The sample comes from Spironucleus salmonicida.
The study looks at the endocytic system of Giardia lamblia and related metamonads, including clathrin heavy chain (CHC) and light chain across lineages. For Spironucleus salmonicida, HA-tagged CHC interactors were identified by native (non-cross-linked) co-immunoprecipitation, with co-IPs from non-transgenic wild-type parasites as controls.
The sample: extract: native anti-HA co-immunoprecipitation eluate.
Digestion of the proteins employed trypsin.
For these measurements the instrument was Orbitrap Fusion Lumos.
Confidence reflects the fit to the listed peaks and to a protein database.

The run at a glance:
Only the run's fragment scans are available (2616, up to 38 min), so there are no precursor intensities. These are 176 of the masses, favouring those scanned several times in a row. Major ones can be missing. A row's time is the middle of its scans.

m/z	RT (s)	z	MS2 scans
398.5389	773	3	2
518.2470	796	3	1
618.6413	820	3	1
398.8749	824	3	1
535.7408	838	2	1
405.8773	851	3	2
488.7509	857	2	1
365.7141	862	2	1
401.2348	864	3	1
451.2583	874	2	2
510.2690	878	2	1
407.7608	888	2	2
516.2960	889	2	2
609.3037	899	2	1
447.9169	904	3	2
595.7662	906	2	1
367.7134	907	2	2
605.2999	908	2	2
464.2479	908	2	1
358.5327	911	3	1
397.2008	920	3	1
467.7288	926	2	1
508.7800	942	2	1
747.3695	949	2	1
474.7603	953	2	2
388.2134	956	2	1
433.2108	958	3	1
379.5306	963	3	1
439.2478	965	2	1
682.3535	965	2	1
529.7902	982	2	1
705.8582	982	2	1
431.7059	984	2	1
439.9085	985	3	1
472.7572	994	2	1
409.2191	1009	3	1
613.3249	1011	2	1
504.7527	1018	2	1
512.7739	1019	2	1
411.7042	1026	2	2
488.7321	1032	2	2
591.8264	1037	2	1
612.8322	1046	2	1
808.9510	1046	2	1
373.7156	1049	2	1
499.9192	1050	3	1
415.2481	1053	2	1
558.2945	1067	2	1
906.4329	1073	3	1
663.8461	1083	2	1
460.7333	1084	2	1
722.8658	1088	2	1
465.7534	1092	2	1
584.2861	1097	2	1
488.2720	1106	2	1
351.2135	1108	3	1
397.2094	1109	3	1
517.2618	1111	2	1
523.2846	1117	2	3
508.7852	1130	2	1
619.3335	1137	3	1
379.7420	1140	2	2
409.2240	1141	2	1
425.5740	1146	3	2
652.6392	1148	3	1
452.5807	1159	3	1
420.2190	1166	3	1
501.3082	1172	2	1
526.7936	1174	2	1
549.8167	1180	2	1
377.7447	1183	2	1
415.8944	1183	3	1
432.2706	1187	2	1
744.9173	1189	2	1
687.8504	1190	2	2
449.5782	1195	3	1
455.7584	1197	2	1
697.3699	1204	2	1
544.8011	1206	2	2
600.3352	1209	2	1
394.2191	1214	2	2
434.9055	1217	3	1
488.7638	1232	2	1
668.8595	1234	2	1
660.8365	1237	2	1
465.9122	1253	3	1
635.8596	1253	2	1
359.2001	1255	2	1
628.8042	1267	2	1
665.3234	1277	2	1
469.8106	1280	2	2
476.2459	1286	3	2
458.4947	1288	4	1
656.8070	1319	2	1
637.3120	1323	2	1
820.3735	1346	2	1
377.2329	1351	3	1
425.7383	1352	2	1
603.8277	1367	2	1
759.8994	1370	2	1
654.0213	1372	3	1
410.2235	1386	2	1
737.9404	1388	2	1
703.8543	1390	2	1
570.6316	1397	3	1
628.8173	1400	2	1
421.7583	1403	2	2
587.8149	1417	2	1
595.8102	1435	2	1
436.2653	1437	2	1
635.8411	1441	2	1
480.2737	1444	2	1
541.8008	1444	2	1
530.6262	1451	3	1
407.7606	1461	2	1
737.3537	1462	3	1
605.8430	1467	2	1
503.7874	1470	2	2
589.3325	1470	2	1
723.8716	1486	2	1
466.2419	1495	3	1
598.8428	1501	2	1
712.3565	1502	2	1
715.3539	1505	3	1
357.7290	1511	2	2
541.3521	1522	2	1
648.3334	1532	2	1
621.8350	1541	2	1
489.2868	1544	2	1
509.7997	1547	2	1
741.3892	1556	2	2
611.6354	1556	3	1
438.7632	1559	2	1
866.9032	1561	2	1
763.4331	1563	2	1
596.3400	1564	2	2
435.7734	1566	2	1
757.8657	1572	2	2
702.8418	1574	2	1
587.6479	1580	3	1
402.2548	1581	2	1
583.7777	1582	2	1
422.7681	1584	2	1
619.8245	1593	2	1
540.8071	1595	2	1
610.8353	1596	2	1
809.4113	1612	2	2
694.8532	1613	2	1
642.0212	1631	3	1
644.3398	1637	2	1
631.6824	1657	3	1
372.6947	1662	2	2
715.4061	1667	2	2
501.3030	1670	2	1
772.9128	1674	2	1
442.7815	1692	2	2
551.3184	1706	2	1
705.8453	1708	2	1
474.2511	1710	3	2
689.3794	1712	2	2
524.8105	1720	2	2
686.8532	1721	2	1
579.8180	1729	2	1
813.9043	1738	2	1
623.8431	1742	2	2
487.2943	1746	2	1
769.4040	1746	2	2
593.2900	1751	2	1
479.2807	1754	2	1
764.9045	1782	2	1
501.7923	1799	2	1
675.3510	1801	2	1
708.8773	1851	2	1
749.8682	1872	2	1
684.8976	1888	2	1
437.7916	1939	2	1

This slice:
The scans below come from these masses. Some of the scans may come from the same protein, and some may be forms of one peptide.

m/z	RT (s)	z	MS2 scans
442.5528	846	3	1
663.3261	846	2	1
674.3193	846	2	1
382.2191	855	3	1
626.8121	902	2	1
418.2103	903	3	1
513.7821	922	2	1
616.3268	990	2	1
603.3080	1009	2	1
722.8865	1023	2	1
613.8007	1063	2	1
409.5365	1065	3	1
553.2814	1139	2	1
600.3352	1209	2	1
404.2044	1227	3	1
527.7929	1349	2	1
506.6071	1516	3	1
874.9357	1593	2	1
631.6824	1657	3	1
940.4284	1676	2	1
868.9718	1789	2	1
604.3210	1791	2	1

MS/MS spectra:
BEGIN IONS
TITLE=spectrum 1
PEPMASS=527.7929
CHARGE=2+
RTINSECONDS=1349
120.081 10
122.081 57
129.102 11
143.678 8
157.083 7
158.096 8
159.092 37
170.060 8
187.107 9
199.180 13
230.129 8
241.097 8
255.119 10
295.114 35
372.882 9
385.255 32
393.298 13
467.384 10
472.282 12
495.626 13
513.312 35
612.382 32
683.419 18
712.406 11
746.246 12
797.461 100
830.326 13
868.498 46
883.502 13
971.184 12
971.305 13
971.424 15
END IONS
Interpretation: WANAVQPIR
Conf.: 0.99
Marked peaks: 159.092 imm(W), 230.129 a2, 385.255 y3, 513.312 y4, 612.382 y5, 683.419 y6, 797.461 y7, 868.498 y8

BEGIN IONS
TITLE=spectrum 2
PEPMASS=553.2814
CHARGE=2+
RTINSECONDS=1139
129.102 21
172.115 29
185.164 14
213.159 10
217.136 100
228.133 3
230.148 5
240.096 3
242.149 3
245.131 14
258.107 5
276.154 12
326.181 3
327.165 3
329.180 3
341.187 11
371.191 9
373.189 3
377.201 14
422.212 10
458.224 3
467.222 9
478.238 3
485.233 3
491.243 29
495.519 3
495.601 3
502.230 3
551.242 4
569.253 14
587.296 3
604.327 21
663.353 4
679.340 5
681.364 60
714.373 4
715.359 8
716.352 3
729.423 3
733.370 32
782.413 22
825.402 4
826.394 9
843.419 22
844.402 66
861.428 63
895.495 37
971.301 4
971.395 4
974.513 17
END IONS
Interpretation: MIQELNTKE
Conf.: 0.99
Marked peaks: 217.136 a2, 228.133 int. LN, 230.148 int. TK, 240.096 int. QE-H2O, 242.149 int. IQ, 245.131 b2, 258.107 int. QE, 276.154 y2, 329.180 int. LNT, 371.191 int. IQE, 373.189 b3, 377.201 y3, 422.212 y7-H2O++, 458.224 int. ELNT, 485.233 int. QELN, 491.243 y4, 502.230 b4, 587.296 y5-NH3, 604.327 y5, 715.359 y6-H2O, 733.370 y6, 843.419 y7-H2O, 844.402 y7-NH3, 861.428 y7, 974.513 y8

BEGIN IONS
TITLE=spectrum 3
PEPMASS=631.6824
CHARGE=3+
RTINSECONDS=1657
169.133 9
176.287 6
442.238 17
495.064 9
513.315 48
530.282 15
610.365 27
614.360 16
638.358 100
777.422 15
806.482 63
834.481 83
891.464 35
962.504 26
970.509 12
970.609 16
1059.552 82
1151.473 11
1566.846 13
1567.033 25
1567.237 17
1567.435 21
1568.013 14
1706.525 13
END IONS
Interpretation: RGDLPVPVPANYTPIAGR
Conf.: 0.90
Marked peaks: 442.238 b4, 513.315 y5, 530.282 y10++, 610.365 a6, 614.360 y6, 638.358 b6, 777.422 y7, 806.482 a8, 834.481 b8, 891.464 y8, 962.504 y9, 1059.552 y10

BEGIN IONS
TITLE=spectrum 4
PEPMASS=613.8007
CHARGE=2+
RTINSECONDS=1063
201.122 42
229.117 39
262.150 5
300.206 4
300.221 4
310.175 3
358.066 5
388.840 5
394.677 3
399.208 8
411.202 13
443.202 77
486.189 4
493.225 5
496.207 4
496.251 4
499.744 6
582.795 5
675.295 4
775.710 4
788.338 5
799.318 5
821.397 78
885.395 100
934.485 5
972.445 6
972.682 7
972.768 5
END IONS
Interpretation: DLLPNQM(ox)HSR
Conf.: 0.99
Marked peaks: 201.122 a2, 229.117 b2, 262.150 y2, 394.677 y6++, 399.208 y3, 411.202 y7-CH4SO++, 443.202 y7++, 499.744 y8++, 788.338 y6, 821.397 y7-CH4SO, 885.395 y7, 934.485 y8-CH4SO

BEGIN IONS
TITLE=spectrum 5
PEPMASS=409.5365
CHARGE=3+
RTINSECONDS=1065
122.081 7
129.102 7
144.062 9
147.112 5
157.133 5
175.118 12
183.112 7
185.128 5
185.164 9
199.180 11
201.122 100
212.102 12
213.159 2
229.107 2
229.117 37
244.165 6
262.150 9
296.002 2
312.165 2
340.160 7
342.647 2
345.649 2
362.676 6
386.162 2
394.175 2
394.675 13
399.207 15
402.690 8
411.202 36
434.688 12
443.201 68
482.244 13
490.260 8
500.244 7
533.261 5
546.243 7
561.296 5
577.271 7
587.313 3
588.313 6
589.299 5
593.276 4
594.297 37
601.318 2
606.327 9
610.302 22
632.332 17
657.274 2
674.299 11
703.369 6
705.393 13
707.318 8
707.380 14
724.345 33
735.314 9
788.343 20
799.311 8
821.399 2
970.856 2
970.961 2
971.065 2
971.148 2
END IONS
The same neutral mass as scan 4, at another charge and at about the same time. Shared peaks include scan 4's b2, y2, y3, y6, y6++ and y7++.
Interpretation: DLLPNQM(ox)HSR
Conf.: 0.99
Marked peaks: 175.118 y1, 201.122 a2, 212.102 int. PN, 229.117 b2, 262.150 y2, 340.160 int. PNQ, 362.676 y6-CH4SO++, 386.162 y6-NH3++, 394.675 y6++, 399.207 y3, 411.202 y7-CH4SO++, 434.688 y7-NH3++, 443.201 y7++, 482.244 y4-CH4SO, 546.243 y4, 610.302 y5-CH4SO, 657.274 y5-NH3, 674.299 y5, 724.345 y6-CH4SO, 788.343 y6, 821.399 y7-CH4SO

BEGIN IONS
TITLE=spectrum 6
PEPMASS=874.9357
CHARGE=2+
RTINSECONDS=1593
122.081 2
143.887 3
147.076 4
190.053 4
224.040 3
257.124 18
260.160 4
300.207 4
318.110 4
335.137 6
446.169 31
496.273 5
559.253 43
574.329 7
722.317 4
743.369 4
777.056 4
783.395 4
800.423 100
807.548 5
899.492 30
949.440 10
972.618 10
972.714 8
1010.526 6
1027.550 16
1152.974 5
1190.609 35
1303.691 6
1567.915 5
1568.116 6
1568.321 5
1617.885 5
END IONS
Interpretation: (ac)-M(ox)QQLYQVPEGQLTR
Conf.: 0.99
Marked peaks: 190.053 b1, 257.124 int. QQ, 318.110 b2, 446.169 b3, 559.253 b4, 574.329 y5, 722.317 b5, 783.395 y7-NH3, 800.423 y7, 899.492 y8, 949.440 b7, 1010.526 y9-NH3, 1027.550 y9, 1190.609 y10, 1303.691 y11

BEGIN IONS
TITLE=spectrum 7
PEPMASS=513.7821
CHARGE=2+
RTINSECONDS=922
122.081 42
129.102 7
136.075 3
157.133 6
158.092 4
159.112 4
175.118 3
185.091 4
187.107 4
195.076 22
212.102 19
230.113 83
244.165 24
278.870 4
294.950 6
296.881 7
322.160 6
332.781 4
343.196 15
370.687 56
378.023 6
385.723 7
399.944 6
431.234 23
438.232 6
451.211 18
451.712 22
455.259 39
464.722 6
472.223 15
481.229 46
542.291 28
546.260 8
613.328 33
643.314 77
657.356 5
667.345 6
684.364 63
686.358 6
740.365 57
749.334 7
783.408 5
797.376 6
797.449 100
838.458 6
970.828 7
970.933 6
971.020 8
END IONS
Interpretation: TQLAASPNPK
Conf.: 0.99
Marked peaks: 129.102 y1-H2O, 185.091 int. SP, 212.102 b2-H2O, 230.113 b2, 244.165 y2, 343.196 b3, 438.232 y4-NH3, 455.259 y4, 542.291 y5, 613.328 y6, 667.345 y7-NH3, 684.364 y7, 797.449 y8

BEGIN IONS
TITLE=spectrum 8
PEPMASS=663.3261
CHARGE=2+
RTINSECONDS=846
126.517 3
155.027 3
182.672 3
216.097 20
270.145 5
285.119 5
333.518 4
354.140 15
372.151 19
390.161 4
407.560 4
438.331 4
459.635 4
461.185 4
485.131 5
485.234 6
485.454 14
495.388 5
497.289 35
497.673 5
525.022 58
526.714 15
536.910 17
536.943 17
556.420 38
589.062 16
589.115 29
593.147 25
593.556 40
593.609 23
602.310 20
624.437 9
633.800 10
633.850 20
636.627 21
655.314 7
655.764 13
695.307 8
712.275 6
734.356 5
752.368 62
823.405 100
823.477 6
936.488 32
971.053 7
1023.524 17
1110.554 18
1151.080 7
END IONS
Interpretation: TNSSIAGGGRYDK
Conf.: 0.90
Marked peaks: 216.097 b2, 285.119 b3-H2O, 372.151 b4-H2O, 390.161 b4, 485.234 b5-H2O, 734.356 y7-H2O, 752.368 y7, 823.405 y8, 936.488 y9, 1023.524 y10, 1110.554 y11

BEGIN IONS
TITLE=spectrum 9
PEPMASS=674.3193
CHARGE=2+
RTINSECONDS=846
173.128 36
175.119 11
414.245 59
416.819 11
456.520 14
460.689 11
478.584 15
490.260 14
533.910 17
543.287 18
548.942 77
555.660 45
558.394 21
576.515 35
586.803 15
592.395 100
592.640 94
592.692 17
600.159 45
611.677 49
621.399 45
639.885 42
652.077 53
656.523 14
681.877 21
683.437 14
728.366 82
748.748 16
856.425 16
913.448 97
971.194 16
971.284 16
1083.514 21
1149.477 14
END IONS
Interpretation: SISM(ox)GQGQEPAAR
Conf.: 0.99
Marked peaks: 173.128 a2, 175.119 y1, 414.245 y4, 543.287 y5, 728.366 y7, 856.425 y8, 913.448 y9, 1083.514 y11-CH4SO

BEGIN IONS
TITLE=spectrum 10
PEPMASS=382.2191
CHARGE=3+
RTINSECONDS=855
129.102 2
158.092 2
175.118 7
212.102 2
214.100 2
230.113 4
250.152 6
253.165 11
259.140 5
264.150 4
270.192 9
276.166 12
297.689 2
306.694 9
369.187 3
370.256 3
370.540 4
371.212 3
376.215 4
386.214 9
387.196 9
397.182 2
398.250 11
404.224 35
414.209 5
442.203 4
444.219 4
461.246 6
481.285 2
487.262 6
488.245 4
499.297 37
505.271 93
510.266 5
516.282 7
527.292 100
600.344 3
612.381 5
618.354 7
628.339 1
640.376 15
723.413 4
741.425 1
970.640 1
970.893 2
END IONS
Interpretation: IRQEITQTR
Conf.: 0.99
Marked peaks: 158.092 y1-NH3, 175.118 y1, 212.102 int. TQ-H2O, 230.113 int. TQ, 253.165 b2-NH3, 259.140 y2-NH3, 264.150 b4++, 270.192 b2, 276.166 y2, 370.256 a3, 371.212 b6++, 376.215 precursor-H2O+++, 386.214 y3-H2O, 387.196 y3-NH3, 398.250 b3, 404.224 y3, 414.209 int. RQE, 487.262 y4-H2O, 488.245 y4-NH3, 499.297 a4, 505.271 y4, 510.266 b4-NH3, 516.282 y8++, 527.292 b4, 600.344 y5-H2O, 612.381 a5, 618.354 y5, 640.376 b5, 723.413 b6-H2O, 741.425 b6

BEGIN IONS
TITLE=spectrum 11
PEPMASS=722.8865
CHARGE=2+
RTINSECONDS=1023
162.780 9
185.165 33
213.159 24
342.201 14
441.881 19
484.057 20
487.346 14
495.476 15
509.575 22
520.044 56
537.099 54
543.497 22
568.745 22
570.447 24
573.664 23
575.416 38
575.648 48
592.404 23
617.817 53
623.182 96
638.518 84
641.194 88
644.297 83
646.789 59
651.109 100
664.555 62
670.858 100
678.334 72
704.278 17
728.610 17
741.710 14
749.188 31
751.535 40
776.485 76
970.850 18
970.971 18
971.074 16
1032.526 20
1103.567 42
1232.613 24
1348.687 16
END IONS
Interpretation: VLEATNEAKDNLK
Conf.: 0.90
Marked peaks: 185.165 a2, 213.159 b2, 342.201 b3, 1032.526 y9, 1103.567 y10, 1232.613 y11

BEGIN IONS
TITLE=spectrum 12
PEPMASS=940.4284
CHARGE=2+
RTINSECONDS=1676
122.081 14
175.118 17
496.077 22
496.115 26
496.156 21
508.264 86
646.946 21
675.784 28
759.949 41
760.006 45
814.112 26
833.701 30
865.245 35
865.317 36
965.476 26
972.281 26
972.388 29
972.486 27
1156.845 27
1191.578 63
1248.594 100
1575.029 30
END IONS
Interpretation: LNSDDSGPESEQIFWR
Conf.: 0.90
Marked peaks: 175.118 y1, 508.264 y3, 965.476 y7, 1191.578 y9, 1248.594 y10

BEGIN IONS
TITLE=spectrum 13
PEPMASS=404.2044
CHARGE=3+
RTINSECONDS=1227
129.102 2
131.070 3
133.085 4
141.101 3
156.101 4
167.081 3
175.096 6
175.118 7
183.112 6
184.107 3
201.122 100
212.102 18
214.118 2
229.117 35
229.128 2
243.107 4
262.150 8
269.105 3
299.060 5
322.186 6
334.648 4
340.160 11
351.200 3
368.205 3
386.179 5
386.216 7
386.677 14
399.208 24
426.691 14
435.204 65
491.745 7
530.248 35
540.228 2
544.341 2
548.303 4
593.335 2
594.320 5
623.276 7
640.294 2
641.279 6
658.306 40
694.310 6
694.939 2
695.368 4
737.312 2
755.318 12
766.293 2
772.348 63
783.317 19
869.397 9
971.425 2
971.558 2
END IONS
Compared with scan 4, the neutral mass is about 16.00 Da lighter. Shared peaks include scan 4's b2, y2 and y3. Shifted by that mass, divided by the ion's charge: scan 4's y6 to 772.348, y6++ to 386.677, y7 to 869.397, y7++ to 435.204, y8++ to 491.745.
Interpretation: DLLPNQMHSR
Conf.: 0.99
Marked peaks: 175.118 y1, 184.107 int. PN-CO, 201.122 a2, 212.102 int. PN, 229.117 b2, 243.107 int. NQ, 262.150 y2, 269.105 int. MH, 340.160 int. PNQ, 386.677 y6++, 399.208 y3, 426.691 y7-NH3++, 435.204 y7++, 491.745 y8++, 530.248 y4, 640.294 y5-H2O, 641.279 y5-NH3, 658.306 y5, 755.318 y6-NH3, 772.348 y6, 869.397 y7

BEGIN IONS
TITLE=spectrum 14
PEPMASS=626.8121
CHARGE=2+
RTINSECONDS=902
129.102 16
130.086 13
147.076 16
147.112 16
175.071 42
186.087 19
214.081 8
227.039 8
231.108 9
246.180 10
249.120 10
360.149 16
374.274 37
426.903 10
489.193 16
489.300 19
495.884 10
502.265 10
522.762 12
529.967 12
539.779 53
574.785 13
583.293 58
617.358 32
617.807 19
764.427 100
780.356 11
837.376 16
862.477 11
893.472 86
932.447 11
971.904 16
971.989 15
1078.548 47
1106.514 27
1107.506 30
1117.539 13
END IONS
Interpretation: SSGQEFQDKVK
Conf.: 0.99
Marked peaks: 129.102 y1-H2O, 130.086 y1-NH3, 147.076 a2, 147.112 y1, 175.071 b2, 186.087 int. GQ, 214.081 b3-H2O, 246.180 y2, 360.149 b4, 374.274 y3, 489.193 b5, 489.300 y4, 502.265 y8-H2O++, 539.779 y9++, 574.785 y10-NH3++, 583.293 y10++, 617.358 y5, 617.807 precursor-H2O++, 764.427 y6, 893.472 y7, 1078.548 y9, 1106.514 b10

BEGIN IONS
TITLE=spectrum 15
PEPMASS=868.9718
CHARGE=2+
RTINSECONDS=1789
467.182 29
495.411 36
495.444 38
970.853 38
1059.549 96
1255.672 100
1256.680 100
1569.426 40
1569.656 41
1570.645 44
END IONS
Interpretation: GDLPVPVPANYTPIAGR
Conf.: 0.60
Marked peaks: 1059.549 y10, 1255.672 y12, 1256.680 y12 M+1

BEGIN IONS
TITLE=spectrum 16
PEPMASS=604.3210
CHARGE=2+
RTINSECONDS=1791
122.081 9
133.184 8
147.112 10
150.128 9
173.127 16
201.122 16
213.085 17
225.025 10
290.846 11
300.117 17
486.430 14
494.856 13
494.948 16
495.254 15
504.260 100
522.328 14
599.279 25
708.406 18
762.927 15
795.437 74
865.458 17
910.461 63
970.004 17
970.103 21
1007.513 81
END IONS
Interpretation: LSPDSWLYVK
Conf.: 0.99
Marked peaks: 147.112 y1, 173.127 a2, 201.122 b2, 213.085 int. PD, 300.117 int. SPD, 495.254 y8-H2O++, 504.260 y8++, 522.328 y4, 599.279 int. PDSWL, 708.406 y5, 795.437 y6, 910.461 y7, 1007.513 y8

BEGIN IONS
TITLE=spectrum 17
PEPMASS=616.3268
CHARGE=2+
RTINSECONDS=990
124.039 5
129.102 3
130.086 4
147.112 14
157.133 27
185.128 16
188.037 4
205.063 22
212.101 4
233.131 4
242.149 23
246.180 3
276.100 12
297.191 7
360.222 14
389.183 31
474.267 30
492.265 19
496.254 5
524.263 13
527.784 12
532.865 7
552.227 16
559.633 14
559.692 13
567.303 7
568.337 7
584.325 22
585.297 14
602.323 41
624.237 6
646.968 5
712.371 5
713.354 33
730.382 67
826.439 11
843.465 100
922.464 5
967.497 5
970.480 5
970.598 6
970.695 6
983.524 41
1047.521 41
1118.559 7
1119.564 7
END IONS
Interpretation: LAGM(ox)LQQNNVK
Conf.: 0.99
Marked peaks: 129.102 y1-H2O, 130.086 y1-NH3, 147.112 y1, 157.133 a2, 185.128 b2, 205.063 int. GM(ox), 242.149 b3, 246.180 y2, 276.100 int. AGM(ox), 360.222 y3, 389.183 b4, 474.267 y4, 492.265 y9-CH4SO++, 524.263 y9++, 584.325 precursor-CH4SO++, 585.297 y5-NH3, 602.323 y5, 713.354 y6-NH3, 730.382 y6, 826.439 y7-NH3, 843.465 y7, 983.524 y9-CH4SO, 1047.521 y9, 1118.559 y10, 1119.564 y10 M+1

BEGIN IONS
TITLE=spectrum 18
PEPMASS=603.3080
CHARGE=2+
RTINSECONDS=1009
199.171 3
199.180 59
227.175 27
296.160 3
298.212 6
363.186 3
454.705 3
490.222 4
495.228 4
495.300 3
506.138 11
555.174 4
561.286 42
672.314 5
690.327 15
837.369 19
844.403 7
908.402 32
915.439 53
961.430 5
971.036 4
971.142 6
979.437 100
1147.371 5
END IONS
Interpretation: IIAAM(ox)EPTSEK
Conf.: 0.99
Marked peaks: 199.180 a2, 227.175 b2, 298.212 b3, 363.186 y3, 454.705 y8++, 490.222 y9++, 561.286 y5, 672.314 y6-H2O, 690.327 y6, 837.369 y7, 844.403 y8-CH4SO, 908.402 y8, 915.439 y9-CH4SO, 961.430 y9-H2O, 979.437 y9

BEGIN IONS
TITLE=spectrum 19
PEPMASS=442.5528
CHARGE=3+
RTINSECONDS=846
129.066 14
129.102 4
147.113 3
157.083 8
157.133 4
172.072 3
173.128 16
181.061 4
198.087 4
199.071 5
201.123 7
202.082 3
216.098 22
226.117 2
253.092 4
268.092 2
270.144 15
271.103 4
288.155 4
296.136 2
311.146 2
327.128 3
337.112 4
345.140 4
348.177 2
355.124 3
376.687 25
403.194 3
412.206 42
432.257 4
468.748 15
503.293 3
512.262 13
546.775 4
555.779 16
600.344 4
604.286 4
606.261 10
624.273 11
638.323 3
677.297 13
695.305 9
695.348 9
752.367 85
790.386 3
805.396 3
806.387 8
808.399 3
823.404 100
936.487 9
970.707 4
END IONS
The same neutral mass as scan 8, in a different charge state and at about the same time. Recurring here: scan 8's b2, y7, y8 and y9.
Interpretation: TNSSIAGGGRYDK
Conf.: 0.99
Marked peaks: 129.066 int. AG, 129.102 y1-H2O, 147.113 y1, 172.072 int. GGG, 173.128 int. SI-CO, 198.087 b2-H2O, 199.071 b2-NH3, 201.123 int. SI, 202.082 int. NS, 216.098 b2, 270.144 int. SSI-H2O, 288.155 int. SSI, 348.177 y6++, 376.687 y7++, 412.206 y8++, 468.748 y9++, 512.262 y10++, 546.775 y11-H2O++, 555.779 y11++, 604.286 y12-NH3++, 638.323 y5, 695.348 y6, 752.367 y7, 805.396 y8-H2O, 823.404 y8, 936.487 y9

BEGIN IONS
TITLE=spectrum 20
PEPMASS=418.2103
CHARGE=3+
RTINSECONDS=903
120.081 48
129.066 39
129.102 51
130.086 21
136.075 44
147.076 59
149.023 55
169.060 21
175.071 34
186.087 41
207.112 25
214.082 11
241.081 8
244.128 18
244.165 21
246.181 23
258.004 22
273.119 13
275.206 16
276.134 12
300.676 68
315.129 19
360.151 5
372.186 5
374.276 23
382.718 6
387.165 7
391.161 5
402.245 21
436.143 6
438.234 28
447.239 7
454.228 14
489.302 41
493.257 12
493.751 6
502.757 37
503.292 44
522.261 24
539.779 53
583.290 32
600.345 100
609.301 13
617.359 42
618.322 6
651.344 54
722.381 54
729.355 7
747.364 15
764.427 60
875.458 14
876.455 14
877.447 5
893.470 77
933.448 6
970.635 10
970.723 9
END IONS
The same neutral mass as scan 14, in a different charge state and at about the same time. The peaks in common include that scan's y2, y3, y4, y5, y6, y7, y9++ and y10++.
Interpretation: SSGQEFQDKVK
Conf.: 0.99
Marked peaks: 120.081 imm(F), 129.102 y1-H2O, 130.086 y1-NH3, 147.076 a2, 175.071 b2, 186.087 int. GQ, 214.082 b3-H2O, 244.128 int. DK, 246.181 y2, 273.119 int. SGQ, 276.134 int. FQ, 315.129 int. GQE, 360.151 b4, 372.186 int. QDK, 374.276 y3, 382.718 y6++, 391.161 int. FQD, 438.234 y7-H2O++, 447.239 y7++, 489.302 y4, 502.757 y8-NH3++, 539.779 y9++, 583.290 y10++, 617.359 y5, 764.427 y6, 875.458 y7-H2O, 876.455 y7-H2O M+1, 893.470 y7

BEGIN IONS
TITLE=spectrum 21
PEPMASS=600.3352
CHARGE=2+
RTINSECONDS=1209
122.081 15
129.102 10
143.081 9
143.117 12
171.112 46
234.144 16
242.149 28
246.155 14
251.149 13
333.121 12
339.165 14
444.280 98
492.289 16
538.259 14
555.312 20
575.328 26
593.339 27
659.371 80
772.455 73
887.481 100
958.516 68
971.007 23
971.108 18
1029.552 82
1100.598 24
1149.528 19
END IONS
Interpretation: VAAADLSQPISK
Conf.: 0.99
Marked peaks: 129.102 y1-H2O, 143.081 int. AA, 143.117 a2, 171.112 b2, 234.144 y2, 242.149 b3, 444.280 y4, 555.312 y5-NH3, 659.371 y6, 772.455 y7, 887.481 y8, 958.516 y9, 1029.552 y10, 1100.598 y11

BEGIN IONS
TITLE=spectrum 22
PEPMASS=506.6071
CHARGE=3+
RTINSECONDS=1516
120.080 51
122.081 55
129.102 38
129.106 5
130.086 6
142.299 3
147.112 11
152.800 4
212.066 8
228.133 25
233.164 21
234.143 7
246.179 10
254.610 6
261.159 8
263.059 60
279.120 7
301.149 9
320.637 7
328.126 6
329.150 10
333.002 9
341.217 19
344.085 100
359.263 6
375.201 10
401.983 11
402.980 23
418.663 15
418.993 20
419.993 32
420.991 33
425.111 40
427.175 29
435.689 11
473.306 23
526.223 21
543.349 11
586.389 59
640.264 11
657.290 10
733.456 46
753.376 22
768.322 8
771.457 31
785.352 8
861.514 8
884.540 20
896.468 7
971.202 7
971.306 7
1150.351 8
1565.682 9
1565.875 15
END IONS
Interpretation: KGDQNNQFLNIVK
Conf.: 0.99
Marked peaks: 120.080 imm(F), 129.102 y1-H2O, 130.086 y1-NH3, 147.112 y1, 246.179 y2, 301.149 b3, 320.637 b6-NH3++, 329.150 b6++, 341.217 int. LNI, 359.263 y3, 375.201 int. FLN, 473.306 y4, 526.223 b5-NH3, 586.389 y5, 640.264 b6-NH3, 657.290 b6, 733.456 y6, 768.322 b7-NH3, 785.352 b7, 861.514 y7

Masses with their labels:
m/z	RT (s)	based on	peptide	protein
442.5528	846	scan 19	TNSSIAGGGRYDK	histidine--tRNA ligase (V6LQI7)
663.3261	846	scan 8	TNSSIAGGGRYDK	histidine--tRNA ligase (V6LQI7)
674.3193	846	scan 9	SISM(ox)GQGQEPAAR	Outer-arm dynein gamma (A0A9P8RWI0)
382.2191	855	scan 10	IRQEITQTR	TPR repeat family protein (A0A9P8LPN6)
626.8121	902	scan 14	SSGQEFQDKVK	histidine--tRNA ligase (V6LQI7)
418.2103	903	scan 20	SSGQEFQDKVK	histidine--tRNA ligase (V6LQI7)
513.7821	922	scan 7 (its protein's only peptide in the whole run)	TQLAASPNPK	Uncharacterized protein (V6LXL3) (rests on one peptide)
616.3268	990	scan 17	LAGM(ox)LQQNNVK	histidine--tRNA ligase (V6LQI7)
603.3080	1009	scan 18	IIAAM(ox)EPTSEK	TPR repeat family protein (A0A9P8LPN6)
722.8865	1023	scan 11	VLEATNEAKDNLK	Outer-arm dynein gamma (A0A9P8RWI0)
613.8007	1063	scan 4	DLLPNQM(ox)HSR	histidine--tRNA ligase (V6LQI7)
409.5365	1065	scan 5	DLLPNQM(ox)HSR	histidine--tRNA ligase (V6LQI7)
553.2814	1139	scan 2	MIQELNTKE	histidine--tRNA ligase (V6LQI7)
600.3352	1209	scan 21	VAAADLSQPISK	Outer-arm dynein gamma (A0A9P8RWI0)
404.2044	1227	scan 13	DLLPNQMHSR	histidine--tRNA ligase (V6LQI7)
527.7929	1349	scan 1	WANAVQPIR	Outer-arm dynein gamma (A0A9P8RWI0)
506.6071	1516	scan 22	KGDQNNQFLNIVK	histidine--tRNA ligase (V6LQI7)
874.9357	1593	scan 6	(ac)-M(ox)QQLYQVPEGQLTR	TPR repeat family protein (A0A9P8LPN6)
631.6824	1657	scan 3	RGDLPVPVPANYTPIAGR	Outer-arm dynein gamma (A0A9P8RWI0)
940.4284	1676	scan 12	LNSDDSGPESEQIFWR	Outer-arm dynein gamma (A0A9P8RWI0)
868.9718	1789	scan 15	GDLPVPVPANYTPIAGR (uncertain)	Outer-arm dynein gamma (A0A9P8RWI0), if the peptide is right
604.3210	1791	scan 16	LSPDSWLYVK	TPR repeat family protein (A0A9P8LPN6)

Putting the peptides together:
- Scans 1, 3, 9, 11, 12 and 21: 6 peptides of Outer-arm dynein gamma (SS50377_25678, A0A9P8RWI0). These scans cover residues 215-230, 274-286, 562-579, 674-682, 1154-1165 and 4232-4244 of its 4861 residues. Scan 15 may belong here too.
- Scans 2, 4, 5, 8, 13, 14, 17, 19, 20 and 22: 6 peptides of histidine--tRNA ligase (SS50377_13094, V6LQI7). These scans cover residues 169-181, 349-358, 559-569, 631-643, 693-703 and 803-811 of its 811 residues.
- Scans 6, 10, 16 and 18: 4 peptides of TPR repeat family protein (SS50377_26070, A0A9P8LPN6). These scans cover residues 1-14, 381-389 and 581-601 of its 673 residues.